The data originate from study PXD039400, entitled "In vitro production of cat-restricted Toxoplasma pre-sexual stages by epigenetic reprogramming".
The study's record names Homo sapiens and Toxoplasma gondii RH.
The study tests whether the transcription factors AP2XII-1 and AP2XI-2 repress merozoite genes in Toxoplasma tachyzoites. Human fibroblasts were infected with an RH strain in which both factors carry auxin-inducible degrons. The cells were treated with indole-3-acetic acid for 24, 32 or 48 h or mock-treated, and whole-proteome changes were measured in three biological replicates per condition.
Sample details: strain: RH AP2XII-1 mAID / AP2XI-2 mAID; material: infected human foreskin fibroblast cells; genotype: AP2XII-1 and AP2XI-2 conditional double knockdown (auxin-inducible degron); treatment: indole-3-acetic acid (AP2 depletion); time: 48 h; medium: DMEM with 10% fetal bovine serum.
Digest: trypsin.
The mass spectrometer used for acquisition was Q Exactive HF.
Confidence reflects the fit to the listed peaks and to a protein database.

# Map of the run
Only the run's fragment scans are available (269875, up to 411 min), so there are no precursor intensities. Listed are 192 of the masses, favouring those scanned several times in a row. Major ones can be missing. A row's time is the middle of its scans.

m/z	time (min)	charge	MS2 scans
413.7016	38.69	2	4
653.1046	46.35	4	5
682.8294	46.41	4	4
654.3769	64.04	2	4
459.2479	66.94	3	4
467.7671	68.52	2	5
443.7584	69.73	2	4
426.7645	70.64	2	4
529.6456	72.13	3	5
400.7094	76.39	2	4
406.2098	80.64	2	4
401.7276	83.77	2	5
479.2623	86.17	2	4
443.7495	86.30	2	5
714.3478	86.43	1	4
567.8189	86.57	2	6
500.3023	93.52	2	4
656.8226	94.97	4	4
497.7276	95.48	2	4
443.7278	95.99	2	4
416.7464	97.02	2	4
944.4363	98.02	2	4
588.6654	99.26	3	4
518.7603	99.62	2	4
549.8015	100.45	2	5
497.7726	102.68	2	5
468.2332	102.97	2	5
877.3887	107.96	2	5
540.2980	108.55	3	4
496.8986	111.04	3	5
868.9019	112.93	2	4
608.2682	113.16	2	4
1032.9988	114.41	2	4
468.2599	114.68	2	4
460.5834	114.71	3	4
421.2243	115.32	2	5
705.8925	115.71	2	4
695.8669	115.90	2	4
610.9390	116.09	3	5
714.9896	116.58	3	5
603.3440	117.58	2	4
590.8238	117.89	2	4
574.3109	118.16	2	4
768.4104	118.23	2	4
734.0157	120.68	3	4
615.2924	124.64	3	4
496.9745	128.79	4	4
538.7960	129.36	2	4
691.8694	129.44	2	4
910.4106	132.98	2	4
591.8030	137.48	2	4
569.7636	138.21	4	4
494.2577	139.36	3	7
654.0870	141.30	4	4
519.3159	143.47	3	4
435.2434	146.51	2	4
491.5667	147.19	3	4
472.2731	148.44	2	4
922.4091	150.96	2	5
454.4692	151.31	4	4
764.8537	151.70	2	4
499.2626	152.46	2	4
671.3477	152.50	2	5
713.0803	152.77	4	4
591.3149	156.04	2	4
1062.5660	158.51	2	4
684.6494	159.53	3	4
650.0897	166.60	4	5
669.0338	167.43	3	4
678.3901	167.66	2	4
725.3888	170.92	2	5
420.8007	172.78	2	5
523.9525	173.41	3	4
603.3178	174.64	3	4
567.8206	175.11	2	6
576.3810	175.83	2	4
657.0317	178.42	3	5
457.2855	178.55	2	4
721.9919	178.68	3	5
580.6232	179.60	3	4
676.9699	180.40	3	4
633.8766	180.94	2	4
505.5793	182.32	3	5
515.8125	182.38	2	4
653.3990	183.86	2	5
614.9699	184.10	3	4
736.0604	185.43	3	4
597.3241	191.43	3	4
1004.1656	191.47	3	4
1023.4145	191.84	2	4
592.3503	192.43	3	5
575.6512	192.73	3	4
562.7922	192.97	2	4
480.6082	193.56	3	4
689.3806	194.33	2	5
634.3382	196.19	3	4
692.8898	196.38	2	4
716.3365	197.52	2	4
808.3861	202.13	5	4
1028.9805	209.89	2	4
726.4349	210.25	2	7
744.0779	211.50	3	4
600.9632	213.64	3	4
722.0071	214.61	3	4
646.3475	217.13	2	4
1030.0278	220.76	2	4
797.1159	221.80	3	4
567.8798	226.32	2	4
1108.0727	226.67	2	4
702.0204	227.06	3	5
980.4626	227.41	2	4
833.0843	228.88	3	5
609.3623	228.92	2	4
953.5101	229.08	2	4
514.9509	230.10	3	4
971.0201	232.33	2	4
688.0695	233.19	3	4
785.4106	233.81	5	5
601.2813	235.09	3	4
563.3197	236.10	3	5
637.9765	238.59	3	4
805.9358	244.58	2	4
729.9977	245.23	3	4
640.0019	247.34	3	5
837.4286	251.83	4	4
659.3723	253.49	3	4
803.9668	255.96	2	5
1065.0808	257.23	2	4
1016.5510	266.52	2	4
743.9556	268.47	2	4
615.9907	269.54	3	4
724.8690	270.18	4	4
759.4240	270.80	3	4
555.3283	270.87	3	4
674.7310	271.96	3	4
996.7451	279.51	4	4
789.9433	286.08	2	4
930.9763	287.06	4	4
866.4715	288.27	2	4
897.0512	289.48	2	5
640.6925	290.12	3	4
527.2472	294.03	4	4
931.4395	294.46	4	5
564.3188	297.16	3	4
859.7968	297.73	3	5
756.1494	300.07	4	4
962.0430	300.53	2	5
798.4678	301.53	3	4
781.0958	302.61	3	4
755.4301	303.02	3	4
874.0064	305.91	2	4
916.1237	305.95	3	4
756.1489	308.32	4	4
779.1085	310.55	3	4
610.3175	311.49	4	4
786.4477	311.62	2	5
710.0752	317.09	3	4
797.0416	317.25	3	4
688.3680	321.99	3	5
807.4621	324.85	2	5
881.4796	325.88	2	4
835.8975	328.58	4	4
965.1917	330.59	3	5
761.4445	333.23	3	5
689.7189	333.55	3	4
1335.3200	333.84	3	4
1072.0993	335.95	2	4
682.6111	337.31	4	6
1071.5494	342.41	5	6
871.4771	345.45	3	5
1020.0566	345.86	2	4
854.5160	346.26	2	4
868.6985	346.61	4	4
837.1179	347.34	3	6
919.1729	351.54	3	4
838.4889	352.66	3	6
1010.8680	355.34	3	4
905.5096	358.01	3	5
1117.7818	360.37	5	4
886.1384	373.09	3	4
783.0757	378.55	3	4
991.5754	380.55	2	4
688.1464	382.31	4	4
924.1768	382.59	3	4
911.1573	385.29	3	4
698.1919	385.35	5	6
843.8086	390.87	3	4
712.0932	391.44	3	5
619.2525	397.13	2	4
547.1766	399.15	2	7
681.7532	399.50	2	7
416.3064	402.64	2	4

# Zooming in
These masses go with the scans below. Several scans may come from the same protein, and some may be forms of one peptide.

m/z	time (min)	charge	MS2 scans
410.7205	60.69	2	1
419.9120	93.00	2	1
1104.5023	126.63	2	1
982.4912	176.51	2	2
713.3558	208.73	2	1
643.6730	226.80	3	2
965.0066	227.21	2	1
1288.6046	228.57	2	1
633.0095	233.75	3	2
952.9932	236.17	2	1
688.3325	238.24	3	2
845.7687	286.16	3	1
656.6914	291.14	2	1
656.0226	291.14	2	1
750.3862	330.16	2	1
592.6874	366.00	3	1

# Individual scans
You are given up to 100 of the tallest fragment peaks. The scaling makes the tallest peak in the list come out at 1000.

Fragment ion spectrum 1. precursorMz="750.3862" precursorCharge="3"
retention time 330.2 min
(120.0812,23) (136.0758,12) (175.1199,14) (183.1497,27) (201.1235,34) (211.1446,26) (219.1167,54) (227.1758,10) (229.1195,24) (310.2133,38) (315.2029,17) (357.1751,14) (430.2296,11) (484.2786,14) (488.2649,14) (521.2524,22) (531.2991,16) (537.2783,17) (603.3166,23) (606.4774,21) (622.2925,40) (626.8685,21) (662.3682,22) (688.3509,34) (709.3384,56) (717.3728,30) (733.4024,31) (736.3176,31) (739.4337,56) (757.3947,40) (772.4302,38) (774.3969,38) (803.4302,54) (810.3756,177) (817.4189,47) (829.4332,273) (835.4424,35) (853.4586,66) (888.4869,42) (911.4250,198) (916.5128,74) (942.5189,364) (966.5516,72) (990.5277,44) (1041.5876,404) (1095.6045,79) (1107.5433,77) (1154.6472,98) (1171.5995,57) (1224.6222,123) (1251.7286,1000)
Ion assignments: 175.1199 [y1 +R] | 521.2524 [y4 +VC[+57.0215]S] | 622.2925 [y5 +T] | 709.3384 [y6 +S] | 810.3756 [y7 +T] | 911.4250 [y8 +T] | 853.4586 [b8] | 966.5516 [b9 +L] | 1095.6045 [b10 +E] | 1224.6222 [b11 +E] | 835.4424 [b8-H2O] | 603.3166 [int PSFASL] | 120.0812 [immonium F]
Assignment: LHPSFASLLEELTTSTVC[+57.0215]SR picked at isotope +1
Certainty: near certain
Alternative assignments: nothing close

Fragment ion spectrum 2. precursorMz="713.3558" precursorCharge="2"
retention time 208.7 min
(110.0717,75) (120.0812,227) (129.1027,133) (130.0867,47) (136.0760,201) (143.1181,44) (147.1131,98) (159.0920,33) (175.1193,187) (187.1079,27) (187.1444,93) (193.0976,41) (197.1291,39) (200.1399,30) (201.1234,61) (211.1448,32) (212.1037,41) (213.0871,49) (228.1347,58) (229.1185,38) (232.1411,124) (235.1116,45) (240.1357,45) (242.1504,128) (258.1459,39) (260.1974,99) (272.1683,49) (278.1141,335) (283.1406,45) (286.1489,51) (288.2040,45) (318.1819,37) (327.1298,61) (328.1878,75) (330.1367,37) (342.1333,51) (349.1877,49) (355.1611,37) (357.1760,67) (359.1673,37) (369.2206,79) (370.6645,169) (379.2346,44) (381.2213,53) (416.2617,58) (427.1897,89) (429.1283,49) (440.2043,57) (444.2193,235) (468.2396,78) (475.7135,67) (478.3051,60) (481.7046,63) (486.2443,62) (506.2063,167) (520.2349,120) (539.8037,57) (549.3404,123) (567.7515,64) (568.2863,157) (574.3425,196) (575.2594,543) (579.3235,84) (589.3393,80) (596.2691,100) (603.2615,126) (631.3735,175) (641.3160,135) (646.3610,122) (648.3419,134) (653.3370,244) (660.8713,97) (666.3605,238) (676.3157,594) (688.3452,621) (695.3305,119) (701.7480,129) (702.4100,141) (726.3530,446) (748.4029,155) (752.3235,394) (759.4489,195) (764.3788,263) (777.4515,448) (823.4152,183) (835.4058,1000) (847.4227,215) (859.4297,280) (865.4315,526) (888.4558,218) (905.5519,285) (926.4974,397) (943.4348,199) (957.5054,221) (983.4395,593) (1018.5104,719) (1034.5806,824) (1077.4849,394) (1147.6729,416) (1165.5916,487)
Ion assignments: none
Assignment: none found

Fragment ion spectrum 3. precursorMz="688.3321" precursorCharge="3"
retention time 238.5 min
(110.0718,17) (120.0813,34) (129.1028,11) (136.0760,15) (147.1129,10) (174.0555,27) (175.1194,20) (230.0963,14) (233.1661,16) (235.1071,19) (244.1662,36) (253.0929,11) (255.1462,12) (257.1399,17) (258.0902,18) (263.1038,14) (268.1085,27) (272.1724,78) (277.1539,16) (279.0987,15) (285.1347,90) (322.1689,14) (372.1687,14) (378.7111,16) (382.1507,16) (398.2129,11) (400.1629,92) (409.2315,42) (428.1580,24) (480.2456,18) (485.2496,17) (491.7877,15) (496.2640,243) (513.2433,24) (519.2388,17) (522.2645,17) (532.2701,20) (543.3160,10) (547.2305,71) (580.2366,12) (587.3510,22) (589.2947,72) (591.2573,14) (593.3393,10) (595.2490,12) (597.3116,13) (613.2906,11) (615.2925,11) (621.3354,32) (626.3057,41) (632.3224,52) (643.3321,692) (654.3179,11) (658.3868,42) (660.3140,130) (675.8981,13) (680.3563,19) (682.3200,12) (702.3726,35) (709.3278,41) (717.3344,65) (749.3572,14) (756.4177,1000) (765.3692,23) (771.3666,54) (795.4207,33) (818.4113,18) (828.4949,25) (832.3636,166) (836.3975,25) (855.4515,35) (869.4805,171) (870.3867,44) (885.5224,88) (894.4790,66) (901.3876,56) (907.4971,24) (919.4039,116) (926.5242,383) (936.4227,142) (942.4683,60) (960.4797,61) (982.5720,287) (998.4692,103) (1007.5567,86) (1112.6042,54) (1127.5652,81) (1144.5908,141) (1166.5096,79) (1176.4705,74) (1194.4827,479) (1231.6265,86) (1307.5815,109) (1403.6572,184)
Ion assignments: 175.1194 [y1 +R] | 272.1724 [y2 +P] | 409.2315 [y3 +H] | 496.2640 [y4 +S] | 643.3321 [y5 +F] | 322.1689 [y5(2+)] | 756.4177 [y6 +L] | 378.7111 [y6(2+)] | 926.5242 [y8 +GI] | 1144.5908 [y9 +W[+31.9898]] | 1231.6265 [y10 +S] | 1403.6572 [y12 +GD] | 285.1347 [b2 +FH] | 400.1629 [b3 +D] | 547.2305 [b4 +F] | 660.3140 [b5 +L] | 717.3344 [b6 +G] | 832.3636 [b7 +D] | 919.4039 [b8 +S] | 1194.4827 [b10 +W[+31.9898]G] | 1307.5815 [b11 +I] | 255.1462 [y2-NH3] | 626.3057 [y5-NH3] | 1127.5652 [y9-NH3] | 382.1507 [b3-H2O] | 901.3876 [b8-H2O] | 1176.4705 [b10-H2O] | 257.1399 [a2] | 372.1687 [a3] | 519.2388 [a4] | 632.3224 [a5] | 682.3200 [precursor-H2O(3+)] | 235.1071 [int FS] | 253.0929 [int HD] | 263.1038 [int DF] | 485.2496 [int LFSH] | 513.2433 [int HDFL] | 110.0718 [immonium H] | 120.0813 [immonium F]
Assignment: FHDFLGDSW[+31.9898]GILFSHPR
Certainty: very likely
Alternative assignments: nothing close

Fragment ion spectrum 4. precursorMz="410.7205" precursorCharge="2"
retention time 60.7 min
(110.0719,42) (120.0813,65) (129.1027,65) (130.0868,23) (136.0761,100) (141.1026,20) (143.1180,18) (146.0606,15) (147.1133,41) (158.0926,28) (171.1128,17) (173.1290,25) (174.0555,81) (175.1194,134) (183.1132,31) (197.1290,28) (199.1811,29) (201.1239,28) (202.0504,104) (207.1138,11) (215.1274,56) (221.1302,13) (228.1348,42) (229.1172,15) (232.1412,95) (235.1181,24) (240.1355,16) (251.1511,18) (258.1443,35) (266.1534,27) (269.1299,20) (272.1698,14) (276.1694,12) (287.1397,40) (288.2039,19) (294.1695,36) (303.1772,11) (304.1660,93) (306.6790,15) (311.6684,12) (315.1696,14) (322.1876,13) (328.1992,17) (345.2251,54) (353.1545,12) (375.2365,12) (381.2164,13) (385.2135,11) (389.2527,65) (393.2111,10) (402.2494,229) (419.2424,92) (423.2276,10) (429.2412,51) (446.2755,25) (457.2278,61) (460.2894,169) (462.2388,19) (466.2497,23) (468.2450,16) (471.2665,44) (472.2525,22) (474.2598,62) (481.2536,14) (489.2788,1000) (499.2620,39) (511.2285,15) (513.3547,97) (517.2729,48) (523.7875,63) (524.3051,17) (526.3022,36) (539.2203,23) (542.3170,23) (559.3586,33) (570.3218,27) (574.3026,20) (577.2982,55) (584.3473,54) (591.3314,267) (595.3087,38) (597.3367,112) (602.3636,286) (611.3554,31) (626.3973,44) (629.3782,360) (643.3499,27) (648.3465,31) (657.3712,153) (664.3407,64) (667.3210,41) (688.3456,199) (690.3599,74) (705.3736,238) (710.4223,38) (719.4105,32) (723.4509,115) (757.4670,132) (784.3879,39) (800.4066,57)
Ion assignments: 175.1194 [y1 +R] | 288.2039 [y2 +L] | 345.2251 [y3 +G] | 402.2494 [y4 +G] | 489.2788 [y5 +S] | 602.3636 [y6 +L] | 158.0926 [y1-NH3] | 328.1992 [y3-NH3] | 471.2665 [y5-H2O] | 472.2525 [y5-NH3] | 584.3473 [y6-H2O] | 304.1660 [a3] | 228.1348 [int GGL] | 240.1355 [int LSG-H2O] | 258.1443 [int LSG] | 315.1696 [int LSGG]
Assignment: M[+15.9949]ALSGGLR
Certainty: near certain
Alternative assignments: nothing close

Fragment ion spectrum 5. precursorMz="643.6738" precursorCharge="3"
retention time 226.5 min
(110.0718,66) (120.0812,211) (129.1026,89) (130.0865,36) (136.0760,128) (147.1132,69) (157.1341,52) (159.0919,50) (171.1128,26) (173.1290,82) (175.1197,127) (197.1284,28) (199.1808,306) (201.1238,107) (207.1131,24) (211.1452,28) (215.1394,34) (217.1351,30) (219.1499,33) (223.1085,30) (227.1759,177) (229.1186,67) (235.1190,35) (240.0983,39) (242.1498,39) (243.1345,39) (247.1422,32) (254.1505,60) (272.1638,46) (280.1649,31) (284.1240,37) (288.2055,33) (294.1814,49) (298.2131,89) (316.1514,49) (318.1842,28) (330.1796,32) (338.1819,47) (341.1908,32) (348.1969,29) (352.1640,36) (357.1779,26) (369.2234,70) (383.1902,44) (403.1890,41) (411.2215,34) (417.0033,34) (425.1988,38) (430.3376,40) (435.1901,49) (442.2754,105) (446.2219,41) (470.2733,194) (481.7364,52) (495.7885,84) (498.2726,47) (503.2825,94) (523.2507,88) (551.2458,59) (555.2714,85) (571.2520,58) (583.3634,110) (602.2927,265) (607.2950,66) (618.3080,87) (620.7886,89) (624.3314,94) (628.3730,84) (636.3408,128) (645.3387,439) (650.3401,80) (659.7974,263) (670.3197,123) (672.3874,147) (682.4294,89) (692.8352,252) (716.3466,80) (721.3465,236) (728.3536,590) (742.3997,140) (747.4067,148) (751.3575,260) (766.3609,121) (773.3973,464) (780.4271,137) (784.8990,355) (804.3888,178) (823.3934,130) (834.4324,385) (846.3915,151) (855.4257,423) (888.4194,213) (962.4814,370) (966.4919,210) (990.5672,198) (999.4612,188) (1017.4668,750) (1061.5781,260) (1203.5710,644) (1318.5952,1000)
Ion assignments: 147.1132 [y1 +K] | 523.2507 [y4 +AW[+31.9898]S] | 636.3408 [y5 +L] | 773.3973 [y6 +H] | 888.4194 [y7 +D] | 1017.4668 [y8 +E] | 1203.5710 [y10 +SV] | 602.2927 [y10(2+)] | 1318.5952 [y11 +D] | 659.7974 [y11(2+)] | 716.3466 [y12(2+) +I] | 227.1759 [b2 +LI] | 298.2131 [b3 +A] | 129.1026 [y1-H2O] | 130.0865 [y1-NH3] | 435.1901 [y3-NH3] | 999.4612 [y8-H2O] | 751.3575 [y13-NH3(2+)] | 199.1808 [a2] | 254.1505 [int ALS-H2O] | 272.1638 [int ALS] | 316.1514 [int SID] | 110.0718 [immonium H] | 159.0919 [immonium W]
Assignment: LIALSIDSVEDHLAW[+31.9898]SK
Certainty: very likely
Alternative assignments: nothing close

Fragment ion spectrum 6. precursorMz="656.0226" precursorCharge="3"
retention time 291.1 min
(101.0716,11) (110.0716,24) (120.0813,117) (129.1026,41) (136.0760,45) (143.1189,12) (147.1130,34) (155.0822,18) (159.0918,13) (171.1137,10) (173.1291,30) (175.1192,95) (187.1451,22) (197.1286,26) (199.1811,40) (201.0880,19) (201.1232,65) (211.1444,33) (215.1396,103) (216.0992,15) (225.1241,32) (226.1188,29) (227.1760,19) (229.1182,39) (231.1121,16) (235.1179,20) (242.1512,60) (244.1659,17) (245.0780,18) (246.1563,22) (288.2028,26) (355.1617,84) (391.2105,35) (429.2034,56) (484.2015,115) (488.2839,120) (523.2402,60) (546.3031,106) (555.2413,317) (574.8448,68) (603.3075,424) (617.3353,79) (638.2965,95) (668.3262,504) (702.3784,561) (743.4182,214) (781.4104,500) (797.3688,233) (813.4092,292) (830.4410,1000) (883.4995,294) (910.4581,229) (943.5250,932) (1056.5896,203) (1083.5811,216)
Ion assignments: 175.1192 [y1 +R] | 246.1563 [y2 +A] | 488.2839 [y4 +EL] | 603.3075 [y5 +D] | 702.3784 [y6 +V] | 830.4410 [y7 +Q] | 943.5250 [y8 +L] | 797.3688 [b8] | 910.4581 [b9 +L] | 813.4092 [y7-NH3] | 225.1241 [b2-H2O] | 215.1396 [a2] | 155.0822 [int PG] | 199.1811 [int LL-CO] | 201.0880 [int AE] | 211.1444 [int LP] | 226.1188 [int PGA] | 227.1760 [int LL] | 242.1512 [int LQ] | 245.0780 [int DE] | 355.1617 [int PGAE] | 484.2015 [int PGAEE] | 555.2413 [int PGAEEA] | 101.0716 [immonium Q]
Assignment: ELPGAEEALLLQVDELAR
Certainty: near certain
Alternative assignments: nothing close

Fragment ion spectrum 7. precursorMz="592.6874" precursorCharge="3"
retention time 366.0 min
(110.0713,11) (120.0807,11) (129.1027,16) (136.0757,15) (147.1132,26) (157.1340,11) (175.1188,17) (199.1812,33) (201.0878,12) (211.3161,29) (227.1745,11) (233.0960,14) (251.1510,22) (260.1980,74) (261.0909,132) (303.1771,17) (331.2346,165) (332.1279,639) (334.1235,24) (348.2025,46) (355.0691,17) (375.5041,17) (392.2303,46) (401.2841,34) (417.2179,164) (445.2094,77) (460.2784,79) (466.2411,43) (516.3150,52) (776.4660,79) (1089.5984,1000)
Ion assignments: 175.1188 [y1 +R] | 401.2841 [y3 +LL] | 516.3150 [y4 +D] | 776.4660 [y6 +FL] | 1089.5984 [y9 +PTD] | 227.1745 [b2 +LL] | 199.1812 [a2] | 251.1510 [int LH] | 348.2025 [int PLH] | 110.0713 [immonium H] | 120.0807 [immonium F]
Assignment: LLPLHLPTDFLDLLR
Certainty: very likely
Alternative assignments: nothing close

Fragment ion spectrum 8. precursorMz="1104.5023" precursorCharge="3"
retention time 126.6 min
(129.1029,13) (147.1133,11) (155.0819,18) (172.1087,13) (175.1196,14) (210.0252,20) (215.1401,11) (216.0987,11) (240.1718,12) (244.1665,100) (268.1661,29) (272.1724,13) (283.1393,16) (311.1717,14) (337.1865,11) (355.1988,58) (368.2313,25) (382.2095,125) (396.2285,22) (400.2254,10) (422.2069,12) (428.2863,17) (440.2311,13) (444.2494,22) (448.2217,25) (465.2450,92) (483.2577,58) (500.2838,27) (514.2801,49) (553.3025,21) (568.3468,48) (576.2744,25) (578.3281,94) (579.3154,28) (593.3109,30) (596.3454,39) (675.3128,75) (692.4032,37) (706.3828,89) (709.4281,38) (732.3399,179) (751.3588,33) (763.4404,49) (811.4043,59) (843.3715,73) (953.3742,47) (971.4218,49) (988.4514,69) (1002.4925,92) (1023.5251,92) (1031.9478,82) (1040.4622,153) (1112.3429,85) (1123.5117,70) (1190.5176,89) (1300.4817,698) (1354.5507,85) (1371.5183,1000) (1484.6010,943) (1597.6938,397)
Ion assignments: none
Assignment: unassigned

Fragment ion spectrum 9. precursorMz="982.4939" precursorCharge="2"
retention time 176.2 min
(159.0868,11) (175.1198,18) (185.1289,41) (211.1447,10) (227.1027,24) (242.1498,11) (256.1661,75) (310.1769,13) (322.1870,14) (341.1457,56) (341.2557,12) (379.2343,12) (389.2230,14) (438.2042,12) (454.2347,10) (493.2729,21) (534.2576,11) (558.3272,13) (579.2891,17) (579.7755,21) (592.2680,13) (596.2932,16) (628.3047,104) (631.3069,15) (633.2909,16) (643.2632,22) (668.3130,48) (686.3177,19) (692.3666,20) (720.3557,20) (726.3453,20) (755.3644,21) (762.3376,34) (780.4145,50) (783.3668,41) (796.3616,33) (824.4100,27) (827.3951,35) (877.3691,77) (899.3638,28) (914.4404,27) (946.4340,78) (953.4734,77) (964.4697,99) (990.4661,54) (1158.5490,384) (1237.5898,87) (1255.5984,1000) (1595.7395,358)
Ion assignments: 310.1769 [y2 +YK] | 877.3691 [y6] | 990.4661 [y7 +I] | 1158.5490 [y9 +PA] | 579.7755 [y9(2+)] | 1255.5984 [y10 +P] | 628.3047 [y10(2+)] | 1595.7395 [y13 +PEN] | 185.1289 [b2 +LA] | 256.1661 [b3 +A] | 1237.5898 [y10-H2O] | 692.3666 [b7-NH3] | 211.1447 [int LP] | 227.1027 [int PE] | 341.1457 [int PEN] | 379.2343 [int PPAI] | 686.3177 [int PAIDW[+31.9898]A]
Assignment: LAALPENPPAIDW[+31.9898]AYYK
Certainty: very likely
Alternative assignments: nothing close

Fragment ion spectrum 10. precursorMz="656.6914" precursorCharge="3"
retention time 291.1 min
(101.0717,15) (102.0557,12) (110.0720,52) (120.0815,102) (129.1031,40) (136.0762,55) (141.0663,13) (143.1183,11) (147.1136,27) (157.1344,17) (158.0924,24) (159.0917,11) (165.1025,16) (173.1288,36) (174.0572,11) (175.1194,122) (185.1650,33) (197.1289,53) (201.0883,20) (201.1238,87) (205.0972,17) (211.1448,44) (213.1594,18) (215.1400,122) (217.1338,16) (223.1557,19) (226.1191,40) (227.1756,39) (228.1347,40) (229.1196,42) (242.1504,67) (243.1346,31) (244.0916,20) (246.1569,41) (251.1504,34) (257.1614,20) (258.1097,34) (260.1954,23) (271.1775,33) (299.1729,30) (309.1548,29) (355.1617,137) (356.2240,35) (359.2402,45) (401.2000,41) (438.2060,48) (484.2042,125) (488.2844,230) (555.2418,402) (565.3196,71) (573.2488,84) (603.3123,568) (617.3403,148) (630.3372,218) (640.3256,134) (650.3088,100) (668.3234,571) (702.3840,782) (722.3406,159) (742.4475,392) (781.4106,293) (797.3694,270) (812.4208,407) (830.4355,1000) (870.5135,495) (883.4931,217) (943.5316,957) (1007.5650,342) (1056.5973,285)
Ion assignments: 175.1194 [y1 +R] | 246.1569 [y2 +A] | 359.2402 [y3 +L] | 488.2844 [y4 +E] | 603.3123 [y5 +D] | 702.3840 [y6 +V] | 830.4355 [y7 +Q] | 943.5316 [y8 +L] | 1056.5973 [y9 +L] | 243.1346 [b2 +EL] | 797.3694 [b8] | 158.0924 [y1-NH3] | 812.4208 [y7-H2O] | 102.0557 [a1] | 215.1400 [a2] | 201.0883 [int AE] | 211.1448 [int LP] | 226.1191 [int PGA] | 227.1756 [int LL] | 228.1347 [int QV] | 242.1504 [int LQ] | 258.1097 [int GAE] | 355.1617 [int PGAE] | 484.2042 [int PGAEE] | 555.2418 [int PGAEEA] | 101.0717 [immonium Q]
Assignment: ELPGAEEALLLQVDELAR picked at isotope +2
Certainty: near certain
Alternative assignments: nothing close

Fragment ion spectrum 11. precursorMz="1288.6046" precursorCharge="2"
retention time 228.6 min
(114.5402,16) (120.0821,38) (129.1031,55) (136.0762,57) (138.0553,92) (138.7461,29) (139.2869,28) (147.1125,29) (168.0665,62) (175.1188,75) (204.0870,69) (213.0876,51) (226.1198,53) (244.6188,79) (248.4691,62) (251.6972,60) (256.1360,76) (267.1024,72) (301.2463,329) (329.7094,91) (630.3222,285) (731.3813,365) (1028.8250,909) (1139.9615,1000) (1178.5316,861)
Ion assignments: none
Assignment: no confident match

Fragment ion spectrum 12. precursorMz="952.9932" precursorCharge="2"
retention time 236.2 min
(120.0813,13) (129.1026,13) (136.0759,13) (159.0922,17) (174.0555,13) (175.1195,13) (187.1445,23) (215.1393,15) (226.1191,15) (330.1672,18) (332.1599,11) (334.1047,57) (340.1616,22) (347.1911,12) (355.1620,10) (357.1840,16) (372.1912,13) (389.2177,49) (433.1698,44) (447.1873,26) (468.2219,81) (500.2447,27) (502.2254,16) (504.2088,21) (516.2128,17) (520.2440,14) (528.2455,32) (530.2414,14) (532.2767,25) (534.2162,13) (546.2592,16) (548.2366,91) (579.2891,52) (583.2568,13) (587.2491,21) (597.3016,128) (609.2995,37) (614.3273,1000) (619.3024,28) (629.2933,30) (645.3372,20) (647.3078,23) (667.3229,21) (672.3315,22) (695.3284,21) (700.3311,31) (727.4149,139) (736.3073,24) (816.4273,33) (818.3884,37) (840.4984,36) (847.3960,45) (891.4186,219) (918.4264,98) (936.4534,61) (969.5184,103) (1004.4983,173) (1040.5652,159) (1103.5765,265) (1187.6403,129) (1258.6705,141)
Ion assignments: 389.2177 [y3 +NQK] | 614.3273 [y5 +PQ] | 727.4149 [y6 +I] | 840.4984 [y7 +I] | 969.5184 [y8 +E] | 1040.5652 [y9 +A] | 1187.6403 [y10 +F] | 1258.6705 [y11 +A] | 215.1393 [b2 +TI] | 330.1672 [b3 +D] | 548.2366 [b4 +W[+31.9898]] | 647.3078 [b5 +V] | 936.4534 [b8 +AFA] | 129.1026 [y1-H2O] | 372.1912 [y3-NH3] | 500.2447 [y4-NH3] | 597.3016 [y5-NH3] | 629.2933 [b5-H2O] | 700.3311 [b6-H2O] | 847.3960 [b7-H2O] | 918.4264 [b8-H2O] | 187.1445 [a2] | 520.2440 [a4] | 226.1191 [int PQ] | 334.1047 [int DW[+31.9898]] | 340.1616 [int PQN] | 433.1698 [int DW[+31.9898]V] | 447.1873 [int IDW[+31.9898]] | 468.2219 [int PQNQ] | 504.2088 [int DW[+31.9898]VA] | 546.2592 [int IDW[+31.9898]V] | 120.0813 [immonium F] | 159.0922 [immonium W]
Assignment: TIDW[+31.9898]VAFAEIIPQNQK
Certainty: very likely
Alternative assignments: nothing close

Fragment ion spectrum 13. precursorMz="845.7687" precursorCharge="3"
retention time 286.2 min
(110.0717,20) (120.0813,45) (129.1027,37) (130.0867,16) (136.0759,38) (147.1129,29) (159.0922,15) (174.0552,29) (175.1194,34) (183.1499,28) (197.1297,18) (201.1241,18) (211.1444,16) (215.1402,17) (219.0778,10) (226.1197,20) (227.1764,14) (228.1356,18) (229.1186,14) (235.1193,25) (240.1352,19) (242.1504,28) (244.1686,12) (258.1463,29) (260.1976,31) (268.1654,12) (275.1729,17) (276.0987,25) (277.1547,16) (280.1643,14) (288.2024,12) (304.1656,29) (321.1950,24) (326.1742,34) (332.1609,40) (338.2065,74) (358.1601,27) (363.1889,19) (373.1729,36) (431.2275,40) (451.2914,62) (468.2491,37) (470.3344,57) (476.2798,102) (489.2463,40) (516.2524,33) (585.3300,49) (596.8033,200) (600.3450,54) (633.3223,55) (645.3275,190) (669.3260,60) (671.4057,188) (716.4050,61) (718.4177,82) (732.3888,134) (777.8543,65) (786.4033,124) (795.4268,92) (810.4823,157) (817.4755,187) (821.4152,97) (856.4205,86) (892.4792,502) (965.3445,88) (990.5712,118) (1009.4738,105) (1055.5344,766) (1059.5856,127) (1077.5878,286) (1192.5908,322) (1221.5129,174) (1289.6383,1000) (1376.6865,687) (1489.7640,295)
Ion assignments: none
Assignment: unassigned

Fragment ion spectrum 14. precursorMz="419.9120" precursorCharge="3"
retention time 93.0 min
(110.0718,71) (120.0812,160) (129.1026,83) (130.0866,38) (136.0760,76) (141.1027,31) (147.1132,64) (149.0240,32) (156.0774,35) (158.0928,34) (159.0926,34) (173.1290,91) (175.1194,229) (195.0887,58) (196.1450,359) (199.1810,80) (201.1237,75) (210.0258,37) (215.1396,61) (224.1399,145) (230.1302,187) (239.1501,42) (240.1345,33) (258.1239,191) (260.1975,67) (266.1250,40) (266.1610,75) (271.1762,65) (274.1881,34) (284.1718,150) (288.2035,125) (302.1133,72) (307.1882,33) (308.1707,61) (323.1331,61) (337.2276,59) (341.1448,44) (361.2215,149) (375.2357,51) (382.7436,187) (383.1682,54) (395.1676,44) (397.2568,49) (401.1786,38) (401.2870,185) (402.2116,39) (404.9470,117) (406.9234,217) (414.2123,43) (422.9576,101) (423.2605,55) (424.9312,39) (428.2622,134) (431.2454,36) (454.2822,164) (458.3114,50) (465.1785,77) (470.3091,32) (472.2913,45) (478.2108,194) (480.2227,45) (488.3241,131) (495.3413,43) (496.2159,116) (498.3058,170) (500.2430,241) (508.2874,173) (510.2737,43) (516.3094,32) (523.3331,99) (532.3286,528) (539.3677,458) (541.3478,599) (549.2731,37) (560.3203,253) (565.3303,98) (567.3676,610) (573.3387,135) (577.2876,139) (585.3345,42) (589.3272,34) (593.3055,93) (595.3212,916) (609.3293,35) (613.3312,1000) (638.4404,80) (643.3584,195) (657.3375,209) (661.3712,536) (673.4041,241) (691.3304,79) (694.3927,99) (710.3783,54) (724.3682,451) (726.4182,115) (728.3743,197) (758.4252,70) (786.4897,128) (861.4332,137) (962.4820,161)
Ion assignments: 147.1132 [y1 +K] | 284.1718 [y2 +H] | 397.2568 [y3 +I] | 560.3203 [y4 +Y] | 673.4041 [y5 +L] | 786.4897 [y6 +L] | 129.1026 [y1-H2O] | 130.0866 [y1-NH3] | 266.1610 [y2-H2O] | 215.1396 [a2] | 110.0718 [immonium H] | 136.0760 [immonium Y]
Assignment: IEGATLLYIHK
Certainty: very likely
Alternative assignments: nothing close

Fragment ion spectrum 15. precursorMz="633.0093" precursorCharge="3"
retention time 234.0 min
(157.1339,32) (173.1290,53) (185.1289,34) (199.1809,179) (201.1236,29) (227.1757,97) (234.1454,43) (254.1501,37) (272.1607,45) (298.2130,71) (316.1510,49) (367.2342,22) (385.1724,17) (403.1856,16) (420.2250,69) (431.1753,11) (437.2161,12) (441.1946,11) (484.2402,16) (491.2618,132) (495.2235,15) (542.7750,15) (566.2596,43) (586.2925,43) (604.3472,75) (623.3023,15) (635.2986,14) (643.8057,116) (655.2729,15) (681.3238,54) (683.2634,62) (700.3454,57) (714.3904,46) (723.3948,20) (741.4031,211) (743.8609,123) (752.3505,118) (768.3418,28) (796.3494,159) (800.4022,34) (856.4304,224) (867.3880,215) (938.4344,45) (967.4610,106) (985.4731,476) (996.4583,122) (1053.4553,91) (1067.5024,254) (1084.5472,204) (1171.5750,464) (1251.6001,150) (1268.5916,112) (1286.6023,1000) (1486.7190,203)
Against scan 5, the neutral mass is about 31.99 Da lighter. Shared peaks include that scan's b2 and b3. Shifted by that mass: scan 5's y4 to 491.2618, y5 to 604.3472, y6 to 741.4031, y7 to 856.4304, y8 to 985.4731.
Ion assignments: 234.1454 [y2 +SK] | 420.2250 [y3 +W] | 491.2618 [y4 +A] | 604.3472 [y5 +L] | 741.4031 [y6 +H] | 856.4304 [y7 +D] | 985.4731 [y8 +E] | 1084.5472 [y9 +V] | 542.7750 [y9(2+)] | 1171.5750 [y10 +S] | 586.2925 [y10(2+)] | 1286.6023 [y11 +D] | 643.8057 [y11(2+)] | 700.3454 [y12(2+) +I] | 1486.7190 [y13 +S] | 743.8609 [y13(2+)] | 800.4022 [y14(2+) +L] | 227.1757 [b2 +LI] | 298.2130 [b3 +A] | 723.3948 [y6-H2O] | 967.4610 [y8-H2O] | 484.2402 [y8-H2O(2+)] | 1268.5916 [y11-H2O] | 635.2986 [y11-NH3(2+)] | 199.1809 [a2] | 157.1339 [int IA-CO] | 173.1290 [int LS-CO] | 185.1289 [int IA] | 201.1236 [int LS] | 254.1501 [int ALS-H2O] | 272.1607 [int ALS] | 316.1510 [int SID] | 403.1856 [int SIDS] | 431.1753 [int DSVE] | 437.2161 [int DHLA] | 495.2235 [int EDHL]
Assignment: LIALSIDSVEDHLAWSK
Certainty: near certain
Alternative assignments: nothing close

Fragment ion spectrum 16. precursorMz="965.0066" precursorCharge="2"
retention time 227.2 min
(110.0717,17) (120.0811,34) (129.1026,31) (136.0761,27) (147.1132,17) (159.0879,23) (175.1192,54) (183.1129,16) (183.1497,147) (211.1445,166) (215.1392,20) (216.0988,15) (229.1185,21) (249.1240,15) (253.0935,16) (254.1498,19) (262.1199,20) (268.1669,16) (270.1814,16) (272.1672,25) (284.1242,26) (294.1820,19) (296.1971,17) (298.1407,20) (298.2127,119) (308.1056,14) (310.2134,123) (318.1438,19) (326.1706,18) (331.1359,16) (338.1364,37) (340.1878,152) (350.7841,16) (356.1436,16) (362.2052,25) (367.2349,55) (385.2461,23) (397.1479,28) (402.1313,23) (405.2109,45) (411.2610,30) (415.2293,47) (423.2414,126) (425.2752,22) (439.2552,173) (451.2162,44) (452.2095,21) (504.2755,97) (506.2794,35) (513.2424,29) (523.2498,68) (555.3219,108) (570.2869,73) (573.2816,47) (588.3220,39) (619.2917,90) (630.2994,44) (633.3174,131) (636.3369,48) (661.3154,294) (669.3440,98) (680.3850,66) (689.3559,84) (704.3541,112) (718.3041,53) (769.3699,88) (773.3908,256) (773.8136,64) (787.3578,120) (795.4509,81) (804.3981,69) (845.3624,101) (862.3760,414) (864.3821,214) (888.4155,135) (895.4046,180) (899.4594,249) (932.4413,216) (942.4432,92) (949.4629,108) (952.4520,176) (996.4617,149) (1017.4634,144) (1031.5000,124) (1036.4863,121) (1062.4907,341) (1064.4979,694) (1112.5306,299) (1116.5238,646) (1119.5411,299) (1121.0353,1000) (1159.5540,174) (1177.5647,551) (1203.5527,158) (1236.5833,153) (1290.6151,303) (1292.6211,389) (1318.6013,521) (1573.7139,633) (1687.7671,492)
The same neutral mass and time as scan 5, whose b3, y4, y5, y6, y7, y8, y10 and y11 are here too. So this is probably the same peptide, although on its own this scan gives no match.
Ion assignments: none
Assignment: none found

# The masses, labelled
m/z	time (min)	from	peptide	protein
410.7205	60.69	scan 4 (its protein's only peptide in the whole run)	M[+15.9949]ALSGGLR	ZDHHC15 (rests on one peptide)
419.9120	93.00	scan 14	IEGATLLYIHK	EXOC8
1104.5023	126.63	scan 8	unassigned	-
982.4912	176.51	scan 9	LAALPENPPAIDW[+31.9898]AYYK	ATP5PD
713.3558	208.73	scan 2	unassigned	-
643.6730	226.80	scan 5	LIALSIDSVEDHLAW[+31.9898]SK	PRDX6
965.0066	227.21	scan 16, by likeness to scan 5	LIALSIDSVEDHLAW[+31.9898]SK	PRDX6
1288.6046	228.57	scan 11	unassigned	-
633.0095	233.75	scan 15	LIALSIDSVEDHLAWSK	PRDX6
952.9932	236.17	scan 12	TIDW[+31.9898]VAFAEIIPQNQK	ATP5PD
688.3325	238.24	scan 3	FHDFLGDSW[+31.9898]GILFSHPR	PRDX6
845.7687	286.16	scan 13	unassigned	-
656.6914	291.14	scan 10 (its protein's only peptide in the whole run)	ELPGAEEALLLQVDELAR picked at isotope +2	Transmembrane protein (B9PH58) (rests on one peptide)
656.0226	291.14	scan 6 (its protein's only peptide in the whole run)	ELPGAEEALLLQVDELAR	Transmembrane protein (B9PH58) (rests on one peptide)
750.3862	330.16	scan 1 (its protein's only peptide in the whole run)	LHPSFASLLEELTTSTVC[+57.0215]SR picked at isotope +1	E3 ubiquitin-protein ligase (A0A0F7UNA3) (rests on one peptide)
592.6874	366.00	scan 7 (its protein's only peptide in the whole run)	LLPLHLPTDFLDLLR	E3 ubiquitin-protein ligase (A0A0F7UNA3) (rests on one peptide)

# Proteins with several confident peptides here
- Scans 1 and 7: 2 peptides of E3 ubiquitin-protein ligase (BN1205_050300, A0A0F7UNA3, Toxoplasma gondii). These scans cover residues 1493-1512 and 4280-4294 of its 4439 residues.
- Scans 3, 5 and 15: 2 peptides of Peroxiredoxin-6 (PRDX6, P30041, Homo sapiens). These scans cover residues 25-41 and 68-84 of its 224 residues.
- Scans 9 and 12: 2 peptides of ATP synthase peripheral stalk subunit d, mitochondrial (ATP5PD, O75947, Homo sapiens). These scans cover residues 10-25 and 42-58 of its 161 residues.